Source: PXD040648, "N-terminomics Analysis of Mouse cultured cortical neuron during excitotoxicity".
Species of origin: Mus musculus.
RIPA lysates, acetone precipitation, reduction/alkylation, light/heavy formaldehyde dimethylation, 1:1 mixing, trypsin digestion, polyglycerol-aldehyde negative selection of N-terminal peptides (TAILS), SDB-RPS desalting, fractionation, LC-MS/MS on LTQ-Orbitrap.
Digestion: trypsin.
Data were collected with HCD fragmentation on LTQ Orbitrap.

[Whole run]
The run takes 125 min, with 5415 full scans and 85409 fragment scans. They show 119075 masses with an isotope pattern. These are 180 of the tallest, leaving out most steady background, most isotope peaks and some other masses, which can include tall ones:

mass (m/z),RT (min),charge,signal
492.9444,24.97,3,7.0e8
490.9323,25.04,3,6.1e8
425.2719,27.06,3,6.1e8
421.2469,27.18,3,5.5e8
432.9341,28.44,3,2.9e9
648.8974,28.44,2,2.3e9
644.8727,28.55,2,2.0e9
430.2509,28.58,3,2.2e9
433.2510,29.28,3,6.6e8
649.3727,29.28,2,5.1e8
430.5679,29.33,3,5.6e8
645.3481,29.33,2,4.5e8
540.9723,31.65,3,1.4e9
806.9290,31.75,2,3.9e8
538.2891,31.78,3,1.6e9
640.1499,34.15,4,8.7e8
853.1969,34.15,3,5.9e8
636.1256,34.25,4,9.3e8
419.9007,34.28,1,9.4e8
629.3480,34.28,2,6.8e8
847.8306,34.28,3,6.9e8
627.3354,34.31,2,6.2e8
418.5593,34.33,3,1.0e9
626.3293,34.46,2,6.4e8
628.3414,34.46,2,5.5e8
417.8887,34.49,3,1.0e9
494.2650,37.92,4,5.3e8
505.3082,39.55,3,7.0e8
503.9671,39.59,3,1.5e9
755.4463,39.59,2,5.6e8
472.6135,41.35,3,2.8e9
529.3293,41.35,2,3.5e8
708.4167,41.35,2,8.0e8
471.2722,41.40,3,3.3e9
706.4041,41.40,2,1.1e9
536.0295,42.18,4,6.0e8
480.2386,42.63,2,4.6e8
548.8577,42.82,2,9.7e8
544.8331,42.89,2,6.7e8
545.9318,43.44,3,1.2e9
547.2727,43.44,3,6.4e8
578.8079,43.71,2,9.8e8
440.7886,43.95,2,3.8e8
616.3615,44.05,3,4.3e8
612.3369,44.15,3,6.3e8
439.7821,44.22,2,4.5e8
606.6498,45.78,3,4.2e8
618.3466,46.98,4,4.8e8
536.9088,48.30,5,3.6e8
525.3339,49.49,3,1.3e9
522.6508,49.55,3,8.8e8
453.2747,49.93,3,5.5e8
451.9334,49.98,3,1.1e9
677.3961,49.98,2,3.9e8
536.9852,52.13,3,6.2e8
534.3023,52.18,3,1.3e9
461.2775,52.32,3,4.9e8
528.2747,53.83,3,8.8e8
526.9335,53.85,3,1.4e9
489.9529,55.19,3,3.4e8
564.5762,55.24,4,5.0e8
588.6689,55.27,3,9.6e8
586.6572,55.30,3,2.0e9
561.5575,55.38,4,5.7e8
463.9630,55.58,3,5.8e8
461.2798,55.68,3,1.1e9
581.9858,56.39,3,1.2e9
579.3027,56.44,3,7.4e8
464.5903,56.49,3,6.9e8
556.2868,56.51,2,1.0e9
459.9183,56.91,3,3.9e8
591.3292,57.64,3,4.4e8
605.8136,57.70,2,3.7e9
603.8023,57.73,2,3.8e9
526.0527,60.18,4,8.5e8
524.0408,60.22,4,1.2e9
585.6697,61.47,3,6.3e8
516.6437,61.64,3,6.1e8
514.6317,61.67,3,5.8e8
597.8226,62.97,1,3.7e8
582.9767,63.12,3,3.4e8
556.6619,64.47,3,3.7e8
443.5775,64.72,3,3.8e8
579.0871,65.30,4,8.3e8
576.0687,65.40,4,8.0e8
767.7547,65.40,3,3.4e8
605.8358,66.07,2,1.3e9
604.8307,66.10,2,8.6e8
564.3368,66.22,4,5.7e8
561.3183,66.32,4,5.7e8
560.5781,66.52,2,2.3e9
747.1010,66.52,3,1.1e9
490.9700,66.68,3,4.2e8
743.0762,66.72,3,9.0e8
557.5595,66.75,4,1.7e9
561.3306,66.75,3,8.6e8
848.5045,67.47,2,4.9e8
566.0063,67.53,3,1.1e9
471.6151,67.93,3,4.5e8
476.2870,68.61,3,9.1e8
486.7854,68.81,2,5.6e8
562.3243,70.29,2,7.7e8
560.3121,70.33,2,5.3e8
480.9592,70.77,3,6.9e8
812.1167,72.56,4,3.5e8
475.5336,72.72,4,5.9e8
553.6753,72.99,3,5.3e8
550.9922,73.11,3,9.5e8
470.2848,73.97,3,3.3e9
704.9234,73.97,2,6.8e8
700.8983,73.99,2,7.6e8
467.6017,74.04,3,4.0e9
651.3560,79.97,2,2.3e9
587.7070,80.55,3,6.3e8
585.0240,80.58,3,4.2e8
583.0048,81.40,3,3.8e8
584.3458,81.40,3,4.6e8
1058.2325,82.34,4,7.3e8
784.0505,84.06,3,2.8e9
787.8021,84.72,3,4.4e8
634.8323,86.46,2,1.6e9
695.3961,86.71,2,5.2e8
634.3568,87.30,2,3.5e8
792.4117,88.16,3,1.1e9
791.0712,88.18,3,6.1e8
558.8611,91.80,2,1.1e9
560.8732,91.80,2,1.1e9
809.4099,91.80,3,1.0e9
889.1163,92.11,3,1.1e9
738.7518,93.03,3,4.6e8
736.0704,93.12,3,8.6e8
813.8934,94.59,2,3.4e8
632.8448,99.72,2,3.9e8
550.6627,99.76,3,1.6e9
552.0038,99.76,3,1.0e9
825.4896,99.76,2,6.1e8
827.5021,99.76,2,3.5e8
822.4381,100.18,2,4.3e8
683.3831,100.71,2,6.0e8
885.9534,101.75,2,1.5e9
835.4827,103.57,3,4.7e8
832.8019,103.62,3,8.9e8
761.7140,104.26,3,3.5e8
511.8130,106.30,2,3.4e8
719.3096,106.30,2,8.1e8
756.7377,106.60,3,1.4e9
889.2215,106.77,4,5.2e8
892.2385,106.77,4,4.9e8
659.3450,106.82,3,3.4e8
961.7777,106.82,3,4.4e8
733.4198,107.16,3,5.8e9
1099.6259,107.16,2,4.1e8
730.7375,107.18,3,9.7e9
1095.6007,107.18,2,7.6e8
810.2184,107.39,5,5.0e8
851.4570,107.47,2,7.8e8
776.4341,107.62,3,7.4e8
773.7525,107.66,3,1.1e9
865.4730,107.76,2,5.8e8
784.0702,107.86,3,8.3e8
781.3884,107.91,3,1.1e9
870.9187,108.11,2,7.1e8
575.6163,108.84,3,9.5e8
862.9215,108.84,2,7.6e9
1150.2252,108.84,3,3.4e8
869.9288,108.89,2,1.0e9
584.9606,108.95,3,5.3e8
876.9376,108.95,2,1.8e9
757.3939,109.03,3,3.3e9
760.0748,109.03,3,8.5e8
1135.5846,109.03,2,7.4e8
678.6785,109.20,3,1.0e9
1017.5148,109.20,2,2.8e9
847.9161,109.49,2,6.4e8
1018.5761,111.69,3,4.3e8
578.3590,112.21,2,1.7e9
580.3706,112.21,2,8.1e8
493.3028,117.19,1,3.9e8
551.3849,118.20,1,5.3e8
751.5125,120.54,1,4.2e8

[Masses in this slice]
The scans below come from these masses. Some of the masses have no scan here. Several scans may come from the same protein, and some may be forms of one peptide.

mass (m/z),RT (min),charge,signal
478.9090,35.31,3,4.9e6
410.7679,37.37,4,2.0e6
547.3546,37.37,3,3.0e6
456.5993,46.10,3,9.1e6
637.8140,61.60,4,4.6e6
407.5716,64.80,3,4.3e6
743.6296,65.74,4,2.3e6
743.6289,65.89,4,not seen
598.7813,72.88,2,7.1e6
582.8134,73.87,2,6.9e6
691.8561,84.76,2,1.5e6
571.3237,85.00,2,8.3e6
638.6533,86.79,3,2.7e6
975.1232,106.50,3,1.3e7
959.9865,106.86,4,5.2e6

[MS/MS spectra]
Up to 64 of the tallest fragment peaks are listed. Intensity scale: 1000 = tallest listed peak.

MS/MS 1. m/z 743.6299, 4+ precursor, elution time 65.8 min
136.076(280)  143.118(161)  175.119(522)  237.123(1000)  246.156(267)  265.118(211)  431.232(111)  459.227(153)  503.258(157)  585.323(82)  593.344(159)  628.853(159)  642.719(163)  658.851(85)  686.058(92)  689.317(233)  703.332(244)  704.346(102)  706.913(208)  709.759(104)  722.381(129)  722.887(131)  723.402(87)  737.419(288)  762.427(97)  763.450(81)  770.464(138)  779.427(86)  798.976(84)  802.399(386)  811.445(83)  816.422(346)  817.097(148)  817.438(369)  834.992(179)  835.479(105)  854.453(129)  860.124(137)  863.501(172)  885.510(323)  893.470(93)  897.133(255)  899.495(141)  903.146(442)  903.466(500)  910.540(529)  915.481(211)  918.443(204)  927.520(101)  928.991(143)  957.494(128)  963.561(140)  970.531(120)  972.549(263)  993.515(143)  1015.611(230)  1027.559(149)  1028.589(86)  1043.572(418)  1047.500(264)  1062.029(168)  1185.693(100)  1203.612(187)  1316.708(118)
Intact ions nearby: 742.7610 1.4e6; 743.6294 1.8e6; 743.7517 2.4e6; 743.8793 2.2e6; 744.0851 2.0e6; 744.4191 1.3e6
Likeliest peptide: TYEEGLK[Dimethyl]HEANNLQLK[Dimethyl]EGLQNMEAR
Confidence: more likely than not
Annotated peaks: imm Y (136.076); y1 (175.119); a2 (237.123); y2 (246.156); b2 (265.118); y11++ (658.851); y12++ (722.887); y13++ (779.427); y21+++ (817.097); y21+++ iso1 (817.438); y22+++ (860.124); y15++ (893.470); y23+++ (903.146); y8 (918.443); y16++ (928.991); y24+++ (957.494); y17++ (993.515); y9 (1047.500); y18++ (1062.029); y10 (1203.612); y11 (1316.708)

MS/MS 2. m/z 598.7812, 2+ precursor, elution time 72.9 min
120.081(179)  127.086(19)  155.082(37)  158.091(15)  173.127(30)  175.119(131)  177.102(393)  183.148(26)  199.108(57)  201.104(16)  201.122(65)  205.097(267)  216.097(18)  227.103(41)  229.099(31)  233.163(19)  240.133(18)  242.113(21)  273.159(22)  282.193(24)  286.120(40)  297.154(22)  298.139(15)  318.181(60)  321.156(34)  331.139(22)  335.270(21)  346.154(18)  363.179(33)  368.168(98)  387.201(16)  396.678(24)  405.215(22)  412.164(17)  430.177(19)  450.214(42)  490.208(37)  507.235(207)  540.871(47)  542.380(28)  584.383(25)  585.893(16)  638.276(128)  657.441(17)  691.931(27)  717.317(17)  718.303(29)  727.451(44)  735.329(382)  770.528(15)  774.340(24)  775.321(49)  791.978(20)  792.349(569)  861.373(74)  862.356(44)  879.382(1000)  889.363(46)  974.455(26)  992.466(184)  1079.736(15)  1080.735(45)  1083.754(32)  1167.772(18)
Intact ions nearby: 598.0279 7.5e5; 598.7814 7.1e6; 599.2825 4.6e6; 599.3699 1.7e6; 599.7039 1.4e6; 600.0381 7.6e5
Likeliest peptide: GFLSGPMGSGMR
Confidence: almost certain
Annotated peaks: imm F (120.081); internal-GP-CO (127.086); internal-GP (155.082); y1-NH3 (158.091); internal-LS-CO (173.127); y1 (175.119); a2 (177.102); internal-PM-CO (201.104); internal-LS (201.122); b2 (205.097); internal-PM (229.099); internal-SGP (242.113); internal-GPM (286.120); b3 (318.181); y3-NH3 (346.154); y3 (363.179); y7++ (368.168); b4-H2O (387.201); y8++ (396.678); b4 (405.215); internal-PMGSG (430.177); y4 (450.214); y5-NH3 (490.208); y5 (507.235); y6 (638.276); y7-H2O (717.317); y7-NH3 (718.303); y7 (735.329); y8-H2O (774.340); y8-NH3 (775.321); y8 (792.349); y9-H2O (861.373); y9-NH3 (862.356); y9 (879.382); y10-H2O (974.455); y10 (992.466)

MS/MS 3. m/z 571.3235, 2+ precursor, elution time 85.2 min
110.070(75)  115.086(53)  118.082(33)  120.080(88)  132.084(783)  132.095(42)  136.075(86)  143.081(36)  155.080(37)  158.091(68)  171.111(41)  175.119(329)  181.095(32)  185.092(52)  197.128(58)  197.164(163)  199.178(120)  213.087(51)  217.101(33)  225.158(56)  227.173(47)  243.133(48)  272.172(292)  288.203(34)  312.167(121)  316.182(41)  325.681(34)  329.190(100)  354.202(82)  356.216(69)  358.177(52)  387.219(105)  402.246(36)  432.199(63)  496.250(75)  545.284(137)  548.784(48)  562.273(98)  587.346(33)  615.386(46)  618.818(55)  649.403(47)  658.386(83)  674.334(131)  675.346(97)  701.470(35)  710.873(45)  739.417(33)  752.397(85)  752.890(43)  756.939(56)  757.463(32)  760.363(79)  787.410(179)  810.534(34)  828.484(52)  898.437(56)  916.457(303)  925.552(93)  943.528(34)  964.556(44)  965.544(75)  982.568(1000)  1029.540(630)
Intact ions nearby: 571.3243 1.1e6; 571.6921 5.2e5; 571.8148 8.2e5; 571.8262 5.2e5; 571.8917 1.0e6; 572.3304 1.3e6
Likeliest peptide: [Dimethyl]-MGPGIGAILER
Confidence: highly likely
Annotated peaks: a1 (132.084); y1-NH3 (158.091); y1 (175.119); b2 (217.101); internal-ILE (356.216); y6 (658.386); y8 (828.484); y9 (925.552); y10-H2O (964.556); y10-NH3 (965.544); y10 (982.568)

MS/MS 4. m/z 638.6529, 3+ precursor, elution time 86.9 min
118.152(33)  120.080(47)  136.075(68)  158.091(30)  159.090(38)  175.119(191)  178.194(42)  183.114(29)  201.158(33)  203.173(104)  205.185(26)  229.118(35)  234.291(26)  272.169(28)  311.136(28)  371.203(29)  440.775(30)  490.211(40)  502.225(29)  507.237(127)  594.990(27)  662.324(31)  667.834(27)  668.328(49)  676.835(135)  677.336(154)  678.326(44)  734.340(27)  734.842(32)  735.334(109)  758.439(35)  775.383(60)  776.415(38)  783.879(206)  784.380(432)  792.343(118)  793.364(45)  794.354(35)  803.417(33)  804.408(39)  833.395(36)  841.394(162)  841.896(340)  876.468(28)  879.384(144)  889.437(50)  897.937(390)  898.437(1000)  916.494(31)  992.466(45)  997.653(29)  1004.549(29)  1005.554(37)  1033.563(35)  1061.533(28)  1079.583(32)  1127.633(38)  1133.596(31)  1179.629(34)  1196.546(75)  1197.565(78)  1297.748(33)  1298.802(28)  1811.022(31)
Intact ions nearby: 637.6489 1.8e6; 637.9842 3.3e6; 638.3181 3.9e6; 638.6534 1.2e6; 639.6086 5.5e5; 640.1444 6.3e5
Compared with scan 2, this peptide measures about 717.39 Da heavier. Recurring here: that scan's y1, y5, y7, y8, y9 and y10.
Likeliest peptide: [Dimethyl:2H(4)]-SIDVDRGFLSGPMGSGMR
Confidence: highly likely
Annotated peaks: imm F (120.080); y1-NH3 (158.091); y1 (175.119); a2 (205.185); internal-VDR (371.203); y5-NH3 (490.211); y5 (507.237); y13-H2O++ (667.834); y13-NH3++ (668.328); y13++ (676.835); y13++ iso1 (677.336); y14++ (734.340); y14++ iso1 (734.842); y7 (735.334); y15++ (783.879); y8 (792.343); y16++ (841.394); y9 (879.384); y17-NH3++ (889.437); y17++ (897.937); y10 (992.466); b11 (1179.629); y12 (1196.546)

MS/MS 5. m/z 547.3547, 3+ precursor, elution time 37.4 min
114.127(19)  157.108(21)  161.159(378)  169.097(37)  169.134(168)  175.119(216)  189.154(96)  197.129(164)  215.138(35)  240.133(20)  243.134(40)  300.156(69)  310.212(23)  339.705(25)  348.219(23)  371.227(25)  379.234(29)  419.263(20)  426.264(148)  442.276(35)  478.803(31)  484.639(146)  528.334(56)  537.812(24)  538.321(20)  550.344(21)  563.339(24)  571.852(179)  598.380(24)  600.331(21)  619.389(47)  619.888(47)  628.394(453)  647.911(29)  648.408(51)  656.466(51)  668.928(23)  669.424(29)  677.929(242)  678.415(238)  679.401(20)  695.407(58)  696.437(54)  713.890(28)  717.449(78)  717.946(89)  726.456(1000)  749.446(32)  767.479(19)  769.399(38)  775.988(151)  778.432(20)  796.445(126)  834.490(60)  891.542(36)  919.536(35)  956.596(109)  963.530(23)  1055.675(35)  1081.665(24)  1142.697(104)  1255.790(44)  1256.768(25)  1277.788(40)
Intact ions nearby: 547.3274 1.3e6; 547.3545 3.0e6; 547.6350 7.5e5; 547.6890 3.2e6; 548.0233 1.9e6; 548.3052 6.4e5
Likeliest peptide: [Dimethyl:2H(4)]-GVPVISVK[Dimethyl:2H(4)]TSGSK[Dimethyl:2H(4)]ER
Confidence: highly likely
Annotated peaks: y1-H2O (157.108); a2 (161.159); internal-VP-CO (169.134); y1 (175.119); b2 (189.154); internal-VP (197.129); internal-PVI (310.212); y8++ (478.803); y13+++ (484.639); y9++ (528.334); y10-NH3++ (563.339); y10++ (571.852); y11-H2O++ (619.389); y11-H2O++ iso1 (619.888); y11++ (628.394); internal-PVISVK[Dimethyl:2H(4)] (656.466); y12-H2O++ (668.928); y12-H2O++ iso1 (669.424); y12++ (677.929); y13-H2O++ (717.449); y13-NH3++ (717.946); y13++ (726.456); y14-NH3++ (767.479); y14++ (775.988); y7-H2O (778.432); y7 (796.445); y8 (956.596); y9 (1055.675); y10 (1142.697); y11 (1255.790)

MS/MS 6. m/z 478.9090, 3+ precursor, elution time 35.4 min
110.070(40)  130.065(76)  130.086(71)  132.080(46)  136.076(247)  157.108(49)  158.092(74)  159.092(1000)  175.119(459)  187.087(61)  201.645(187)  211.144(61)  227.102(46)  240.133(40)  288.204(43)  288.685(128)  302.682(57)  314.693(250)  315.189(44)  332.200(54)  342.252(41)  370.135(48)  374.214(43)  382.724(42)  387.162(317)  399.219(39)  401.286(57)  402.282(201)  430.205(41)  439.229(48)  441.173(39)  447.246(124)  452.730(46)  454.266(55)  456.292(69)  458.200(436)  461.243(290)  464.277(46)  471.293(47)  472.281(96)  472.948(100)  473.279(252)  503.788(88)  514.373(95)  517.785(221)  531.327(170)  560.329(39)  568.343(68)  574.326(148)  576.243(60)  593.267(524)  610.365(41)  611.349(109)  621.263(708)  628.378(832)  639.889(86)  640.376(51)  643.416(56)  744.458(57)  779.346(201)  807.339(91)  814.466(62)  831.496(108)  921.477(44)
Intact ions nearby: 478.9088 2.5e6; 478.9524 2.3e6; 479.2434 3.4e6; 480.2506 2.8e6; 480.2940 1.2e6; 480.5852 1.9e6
Likeliest peptide: RDDAYWPEAK[Dimethyl]R
Confidence: highly likely
Annotated peaks: imm Y (136.076); y1-H2O (157.108); y1-NH3 (158.092); imm W (159.092); y1 (175.119); y3++ (201.645); internal-PE (227.102); y5++ (314.693); b3-NH3 (370.135); b3 (387.162); y6-NH3++ (399.219); y3 (402.282); a4 (430.205); b4-NH3 (441.173); internal-PEAK[Dimethyl] (454.266); b4 (458.200); y4 (531.327); internal-YWPE (576.243); a5 (593.267); y5-H2O (610.365); y5-NH3 (611.349); b5 (621.263); y5 (628.378); a6 (779.346); b6 (807.339)

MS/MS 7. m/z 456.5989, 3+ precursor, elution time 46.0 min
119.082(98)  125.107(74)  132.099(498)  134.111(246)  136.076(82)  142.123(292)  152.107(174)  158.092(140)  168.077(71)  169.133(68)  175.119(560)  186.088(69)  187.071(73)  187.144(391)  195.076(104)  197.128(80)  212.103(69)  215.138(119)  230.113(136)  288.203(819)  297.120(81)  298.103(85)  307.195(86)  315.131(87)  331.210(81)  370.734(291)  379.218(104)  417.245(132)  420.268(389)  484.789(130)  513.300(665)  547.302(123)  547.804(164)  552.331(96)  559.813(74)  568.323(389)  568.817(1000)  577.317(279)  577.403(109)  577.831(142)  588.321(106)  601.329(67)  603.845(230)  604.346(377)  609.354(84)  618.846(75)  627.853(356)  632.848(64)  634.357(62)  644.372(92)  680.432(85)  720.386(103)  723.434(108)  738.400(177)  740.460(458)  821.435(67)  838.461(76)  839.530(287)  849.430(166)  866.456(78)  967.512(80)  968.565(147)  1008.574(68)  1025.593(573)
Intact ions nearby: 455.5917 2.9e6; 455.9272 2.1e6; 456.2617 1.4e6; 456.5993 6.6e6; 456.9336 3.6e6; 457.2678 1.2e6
Likeliest peptide: [Dimethyl:2H(4)]-ELC[Carbamidomethyl]EK[Dimethyl:2H(4)]AIEVGR
Confidence: about even
Annotated peaks: a1 (134.111); y1-NH3 (158.092); y1 (175.119); y3 (331.210); y9++ (547.302); y9++ iso1 (547.804); y10++ (603.845); y6 (644.372)

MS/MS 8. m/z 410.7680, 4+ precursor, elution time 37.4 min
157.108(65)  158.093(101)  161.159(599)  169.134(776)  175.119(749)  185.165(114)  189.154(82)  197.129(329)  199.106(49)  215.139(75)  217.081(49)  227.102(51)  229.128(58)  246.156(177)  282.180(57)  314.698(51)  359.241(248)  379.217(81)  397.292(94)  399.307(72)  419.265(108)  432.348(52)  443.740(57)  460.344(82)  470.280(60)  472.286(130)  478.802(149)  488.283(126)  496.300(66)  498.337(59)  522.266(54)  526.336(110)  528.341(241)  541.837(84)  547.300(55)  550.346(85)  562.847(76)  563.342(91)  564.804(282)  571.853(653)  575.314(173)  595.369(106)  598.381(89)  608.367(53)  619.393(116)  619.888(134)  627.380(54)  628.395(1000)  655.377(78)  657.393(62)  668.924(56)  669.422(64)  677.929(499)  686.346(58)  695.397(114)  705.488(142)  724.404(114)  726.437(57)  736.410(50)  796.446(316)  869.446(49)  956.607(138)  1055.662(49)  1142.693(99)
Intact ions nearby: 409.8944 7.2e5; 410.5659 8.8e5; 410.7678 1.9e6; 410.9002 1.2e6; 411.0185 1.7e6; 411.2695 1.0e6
Same neutral mass as scan 5, at another charge and at about the same time. The peaks in common include that scan's y7, y8++, y9, y9++, y10, y10++, y11++ and y12++.
Likeliest peptide: [Dimethyl:2H(4)]-GVPVISVK[Dimethyl:2H(4)]TSGSK[Dimethyl:2H(4)]ER
Confidence: highly likely
Annotated peaks: y1-H2O (157.108); y1-NH3 (158.093); a2 (161.159); internal-VP-CO (169.134); y1 (175.119); b2 (189.154); internal-VP (197.129); y11+++ (419.265); internal-ISVK[Dimethyl:2H(4)] (460.344); y8++ (478.802); y9++ (528.341); y10-H2O++ (562.847); y10-NH3++ (563.342); y10++ (571.853); y5 (608.367); y11-H2O++ (619.393); y11++ (628.395); y12-H2O++ (668.924); y12-NH3++ (669.422); y12++ (677.929); y6 (695.397); y7 (796.446); y9 (1055.662); y10 (1142.693)

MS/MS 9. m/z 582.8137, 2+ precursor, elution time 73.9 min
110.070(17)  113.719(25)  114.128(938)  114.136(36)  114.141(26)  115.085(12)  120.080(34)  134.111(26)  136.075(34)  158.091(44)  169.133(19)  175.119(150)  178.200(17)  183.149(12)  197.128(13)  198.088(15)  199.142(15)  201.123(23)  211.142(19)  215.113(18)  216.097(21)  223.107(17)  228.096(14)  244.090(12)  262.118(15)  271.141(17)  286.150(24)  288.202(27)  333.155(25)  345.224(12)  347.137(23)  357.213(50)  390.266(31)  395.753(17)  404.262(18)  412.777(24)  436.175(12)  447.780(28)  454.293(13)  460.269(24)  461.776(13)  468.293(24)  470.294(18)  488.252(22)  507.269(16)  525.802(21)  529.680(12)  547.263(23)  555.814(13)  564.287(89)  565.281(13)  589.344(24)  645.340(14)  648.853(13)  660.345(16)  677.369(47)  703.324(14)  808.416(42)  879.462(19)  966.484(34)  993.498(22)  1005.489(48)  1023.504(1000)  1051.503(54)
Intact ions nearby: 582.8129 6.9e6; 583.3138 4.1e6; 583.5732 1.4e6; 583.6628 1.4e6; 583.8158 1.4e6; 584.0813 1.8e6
Likeliest peptide: [Dimethyl]-LGSAMIGGFAGR
Confidence: highly likely
Annotated peaks: a1 (114.128); imm F (120.080); y1-NH3 (158.091); y1 (175.119); internal-GSA-H2O (198.088); b2 (199.142); y2-NH3 (215.113); internal-GSA (216.097); internal-GGF (262.118); y3-NH3 (286.150); internal-GGFA (333.155); internal-GSAM (347.137); b4 (357.213); b5 (488.252); y5 (507.269); y6-NH3 (547.263); y6 (564.287); y7-NH3 (660.345); y7 (677.369); y8 (808.416); y9 (879.462); y10 (966.484); y11-H2O (1005.489); y11 (1023.504)

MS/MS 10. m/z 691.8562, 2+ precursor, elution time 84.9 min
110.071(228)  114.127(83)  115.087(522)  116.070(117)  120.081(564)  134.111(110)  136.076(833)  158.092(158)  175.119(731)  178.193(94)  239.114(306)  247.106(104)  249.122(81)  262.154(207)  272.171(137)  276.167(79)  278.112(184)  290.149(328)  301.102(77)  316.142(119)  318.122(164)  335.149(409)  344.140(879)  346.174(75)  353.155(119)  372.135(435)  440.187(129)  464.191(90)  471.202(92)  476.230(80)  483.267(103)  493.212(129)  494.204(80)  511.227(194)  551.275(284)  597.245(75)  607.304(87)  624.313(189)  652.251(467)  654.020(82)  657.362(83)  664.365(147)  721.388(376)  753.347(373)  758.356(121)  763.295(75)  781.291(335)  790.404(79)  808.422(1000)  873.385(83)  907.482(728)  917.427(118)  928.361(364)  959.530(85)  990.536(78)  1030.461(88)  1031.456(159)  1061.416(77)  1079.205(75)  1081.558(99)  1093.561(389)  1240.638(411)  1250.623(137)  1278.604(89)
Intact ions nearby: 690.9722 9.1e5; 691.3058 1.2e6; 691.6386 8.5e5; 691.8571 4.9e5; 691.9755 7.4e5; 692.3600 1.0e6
Likeliest peptide: [Dimethyl]-NFWVSGLSSTTR
Confidence: highly likely
Annotated peaks: a1 (115.087); imm F (120.081); y1-NH3 (158.092); y1 (175.119); a2 (262.154); y2 (276.167); b2 (290.149); b3 (476.230); y5 (551.275); y6 (664.365); y7 (721.388); y8-H2O (790.404); y8 (808.422); y9 (907.482); y10 (1093.561); y11 (1240.638)

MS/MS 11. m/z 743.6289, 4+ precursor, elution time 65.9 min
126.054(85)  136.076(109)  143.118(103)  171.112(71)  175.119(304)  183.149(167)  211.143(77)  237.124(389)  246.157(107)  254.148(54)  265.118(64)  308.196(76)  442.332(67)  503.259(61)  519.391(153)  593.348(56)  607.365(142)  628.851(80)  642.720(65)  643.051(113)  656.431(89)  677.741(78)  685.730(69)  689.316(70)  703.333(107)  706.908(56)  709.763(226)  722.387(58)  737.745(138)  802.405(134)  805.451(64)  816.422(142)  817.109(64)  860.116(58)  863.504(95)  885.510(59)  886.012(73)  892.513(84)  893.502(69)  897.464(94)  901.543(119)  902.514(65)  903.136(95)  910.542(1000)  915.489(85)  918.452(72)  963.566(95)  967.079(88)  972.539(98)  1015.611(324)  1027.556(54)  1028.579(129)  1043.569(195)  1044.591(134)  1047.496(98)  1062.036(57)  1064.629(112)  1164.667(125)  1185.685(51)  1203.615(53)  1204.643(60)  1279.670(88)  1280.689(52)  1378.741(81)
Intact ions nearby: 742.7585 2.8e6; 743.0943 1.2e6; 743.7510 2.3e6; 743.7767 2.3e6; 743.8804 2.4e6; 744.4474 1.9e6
Likeliest peptide: TYEEGLK[Dimethyl]HEANNLQLK[Dimethyl]EGLQNMEAR
Confidence: less likely
Annotated peaks: imm Y (136.076); y1 (175.119); a2 (237.124); y2 (246.157); b2 (265.118); y21+++ (817.109); y22+++ (860.116); y23+++ (903.136); y8 (918.452); y9 (1047.496); y18++ (1062.036); y10 (1203.615); y22-H2O++ (1280.689)

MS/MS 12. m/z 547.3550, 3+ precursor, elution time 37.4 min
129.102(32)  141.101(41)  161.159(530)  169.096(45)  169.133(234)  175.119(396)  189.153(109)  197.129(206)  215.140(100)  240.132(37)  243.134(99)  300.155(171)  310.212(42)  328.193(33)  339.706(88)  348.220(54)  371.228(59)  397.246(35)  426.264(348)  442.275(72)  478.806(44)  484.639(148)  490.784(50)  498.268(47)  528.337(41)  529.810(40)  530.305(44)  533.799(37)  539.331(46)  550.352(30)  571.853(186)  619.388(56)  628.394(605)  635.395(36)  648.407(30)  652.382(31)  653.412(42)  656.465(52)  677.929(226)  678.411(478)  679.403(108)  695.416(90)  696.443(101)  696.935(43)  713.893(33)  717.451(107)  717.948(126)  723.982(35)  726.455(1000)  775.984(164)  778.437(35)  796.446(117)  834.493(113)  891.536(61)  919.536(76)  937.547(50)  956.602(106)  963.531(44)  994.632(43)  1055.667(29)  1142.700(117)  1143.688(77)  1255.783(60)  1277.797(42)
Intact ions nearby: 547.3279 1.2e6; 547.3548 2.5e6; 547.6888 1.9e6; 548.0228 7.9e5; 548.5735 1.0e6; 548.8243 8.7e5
Same neutral mass as scan 8, at another charge and at about the same time. Recurring here: that scan's y7, y8++, y9, y9++, y10, y10++, y11++ and y12++.
Likeliest peptide: [Dimethyl:2H(4)]-GVPVISVK[Dimethyl:2H(4)]TSGSK[Dimethyl:2H(4)]ER
Confidence: highly likely
Annotated peaks: a2 (161.159); internal-VP-CO (169.133); y1 (175.119); b2 (189.153); internal-VP (197.129); internal-PVI (310.212); internal-PVIS (397.246); y8++ (478.806); y13+++ (484.639); y9++ (528.337); y10++ (571.853); y11-H2O++ (619.388); y11++ (628.394); internal-PVISVK[Dimethyl:2H(4)] (656.465); y12++ (677.929); y13-H2O++ (717.451); y13-NH3++ (717.948); y13++ (726.455); y14++ (775.984); y7-H2O (778.437); y7 (796.446); y8 (956.602); y9 (1055.667); y10 (1142.700); y11 (1255.783)

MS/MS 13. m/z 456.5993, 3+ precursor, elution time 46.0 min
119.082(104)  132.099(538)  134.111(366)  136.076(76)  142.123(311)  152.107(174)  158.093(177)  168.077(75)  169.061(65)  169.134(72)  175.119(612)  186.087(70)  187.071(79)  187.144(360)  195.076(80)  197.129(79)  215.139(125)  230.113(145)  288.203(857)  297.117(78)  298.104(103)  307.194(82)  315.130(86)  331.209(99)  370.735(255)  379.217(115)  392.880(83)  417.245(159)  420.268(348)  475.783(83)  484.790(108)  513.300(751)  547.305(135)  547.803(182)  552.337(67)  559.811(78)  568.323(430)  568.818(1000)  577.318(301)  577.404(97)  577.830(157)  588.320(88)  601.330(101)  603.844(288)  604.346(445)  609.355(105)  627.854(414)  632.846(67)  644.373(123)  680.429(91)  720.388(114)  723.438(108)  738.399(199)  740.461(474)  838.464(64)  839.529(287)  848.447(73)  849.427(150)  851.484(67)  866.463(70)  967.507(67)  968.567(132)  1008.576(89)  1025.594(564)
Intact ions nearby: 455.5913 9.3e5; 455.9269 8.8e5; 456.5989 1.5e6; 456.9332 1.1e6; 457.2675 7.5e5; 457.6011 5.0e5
Likeliest peptide: [Dimethyl:2H(4)]-ELC[Carbamidomethyl]EK[Dimethyl:2H(4)]AIEVGR
Confidence: about even
Annotated peaks: a1 (134.111); y1-NH3 (158.093); y1 (175.119); y3 (331.209); y9++ (547.305); y9++ iso1 (547.803); y10++ (603.844); y6 (644.373)

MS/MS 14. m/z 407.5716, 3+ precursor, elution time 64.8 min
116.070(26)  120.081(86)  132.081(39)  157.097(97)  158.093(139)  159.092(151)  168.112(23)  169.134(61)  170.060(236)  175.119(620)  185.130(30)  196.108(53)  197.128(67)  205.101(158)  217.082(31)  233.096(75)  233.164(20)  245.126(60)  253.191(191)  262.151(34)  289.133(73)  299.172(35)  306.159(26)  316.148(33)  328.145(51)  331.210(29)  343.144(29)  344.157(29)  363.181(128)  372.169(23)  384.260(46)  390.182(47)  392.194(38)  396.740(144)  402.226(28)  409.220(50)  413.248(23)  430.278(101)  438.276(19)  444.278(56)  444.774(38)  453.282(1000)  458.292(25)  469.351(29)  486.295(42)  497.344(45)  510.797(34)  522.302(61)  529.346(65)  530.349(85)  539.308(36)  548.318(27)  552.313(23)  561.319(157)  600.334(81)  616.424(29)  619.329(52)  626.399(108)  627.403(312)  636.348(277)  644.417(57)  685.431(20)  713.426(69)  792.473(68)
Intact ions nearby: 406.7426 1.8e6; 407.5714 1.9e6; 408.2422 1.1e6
Likeliest peptide: [Dimethyl]-ATDLK[Dimethyl]NLFSR
Confidence: highly likely
Annotated peaks: imm F (120.081); y1-NH3 (158.093); y1 (175.119); y3-H2O++ (196.108); internal-TD (217.082); y2-NH3 (245.126); y2 (262.151); b3 (316.148); internal-LK[Dimethyl]N (384.260); y3-NH3 (392.194); y6++ (396.740); y3 (409.220); y7-H2O++ (444.278); y7++ (453.282); internal-TDLK[Dimethyl] (486.295); internal-LK[Dimethyl]NL (497.344); y8++ (510.797); y4 (522.302); y9-H2O++ (552.313); y9++ (561.319); y5 (636.348); y6 (792.473)

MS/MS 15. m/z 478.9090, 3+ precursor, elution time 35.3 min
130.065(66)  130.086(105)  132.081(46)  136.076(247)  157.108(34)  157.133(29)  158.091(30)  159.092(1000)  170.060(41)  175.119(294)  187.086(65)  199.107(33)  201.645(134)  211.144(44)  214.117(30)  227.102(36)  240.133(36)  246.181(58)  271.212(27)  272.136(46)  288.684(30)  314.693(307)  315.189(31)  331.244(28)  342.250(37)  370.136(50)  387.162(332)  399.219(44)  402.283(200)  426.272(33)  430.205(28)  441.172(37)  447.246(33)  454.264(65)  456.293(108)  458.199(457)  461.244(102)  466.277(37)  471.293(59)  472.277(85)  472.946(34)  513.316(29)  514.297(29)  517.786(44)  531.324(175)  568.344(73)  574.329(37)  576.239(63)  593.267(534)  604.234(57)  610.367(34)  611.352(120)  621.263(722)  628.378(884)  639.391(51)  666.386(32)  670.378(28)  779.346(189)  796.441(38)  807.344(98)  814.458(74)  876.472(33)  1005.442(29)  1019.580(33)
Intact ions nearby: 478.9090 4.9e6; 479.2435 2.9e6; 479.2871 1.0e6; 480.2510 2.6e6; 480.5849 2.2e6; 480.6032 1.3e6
Same precursor as scan 6 and at about the same time. The peaks in common include that scan's b5, b6, y1, y3, y3++, y4, y5 and y5++.
Likeliest peptide: RDDAYWPEAK[Dimethyl]R
Confidence: highly likely
Annotated peaks: imm Y (136.076); y1-H2O (157.108); y1-NH3 (158.091); imm W (159.092); y1 (175.119); internal-PE-CO (199.107); y3++ (201.645); internal-PE (227.102); b2 (272.136); y5++ (314.693); y2 (331.244); b3-NH3 (370.136); b3 (387.162); y6-NH3++ (399.219); y3 (402.283); a4 (430.205); b4-NH3 (441.172); internal-PEAK[Dimethyl] (454.264); b4 (458.199); y4-H2O (513.316); y4-NH3 (514.297); y4 (531.324); a5 (593.267); b5-NH3 (604.234); y5-H2O (610.367); y5-NH3 (611.352); b5 (621.263); y5 (628.378); a6 (779.346); y6-H2O (796.441); b6 (807.344); y6 (814.458)

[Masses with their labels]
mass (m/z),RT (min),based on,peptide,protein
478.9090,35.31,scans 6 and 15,RDDAYWPEAK[Dimethyl]R,Safb
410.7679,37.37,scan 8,[Dimethyl:2H(4)]-GVPVISVK[Dimethyl:2H(4)]TSGSK[Dimethyl:2H(4)]ER,Safb
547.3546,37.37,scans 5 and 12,[Dimethyl:2H(4)]-GVPVISVK[Dimethyl:2H(4)]TSGSK[Dimethyl:2H(4)]ER,Safb
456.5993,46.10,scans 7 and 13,[Dimethyl:2H(4)]-ELC[Carbamidomethyl]EK[Dimethyl:2H(4)]AIEVGR (only a guess),"Stip1, if the peptide is right"
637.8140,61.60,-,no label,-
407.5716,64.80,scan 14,[Dimethyl]-ATDLK[Dimethyl]NLFSR,Safb
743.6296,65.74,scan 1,TYEEGLK[Dimethyl]HEANNLQLK[Dimethyl]EGLQNMEAR (uncertain),"Stip1, if the peptide is right"
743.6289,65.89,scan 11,TYEEGLK[Dimethyl]HEANNLQLK[Dimethyl]EGLQNMEAR (only a guess),"Stip1, if the peptide is right"
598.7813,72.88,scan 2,GFLSGPMGSGMR,Myef2
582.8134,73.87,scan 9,[Dimethyl]-LGSAMIGGFAGR,Myef2
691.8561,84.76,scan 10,[Dimethyl]-NFWVSGLSSTTR,Safb
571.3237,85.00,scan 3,[Dimethyl]-MGPGIGAILER,Myef2
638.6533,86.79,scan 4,[Dimethyl:2H(4)]-SIDVDRGFLSGPMGSGMR,Myef2
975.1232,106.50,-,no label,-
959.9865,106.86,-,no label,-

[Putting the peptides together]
- Scans 2, 3, 4 and 9: 4 peptides of Myelin expression factor 2 (Myef2, Q8C854). These scans cover residues 426-437 and 478-506 of its 591 residues.
- Scans 5, 6, 8, 10, 12, 14 and 15: 4 peptides of Scaffold attachment factor B1 (Safb, D3YXK2). These scans cover residues 429-450, 593-607 and 741-751 of its 937 residues.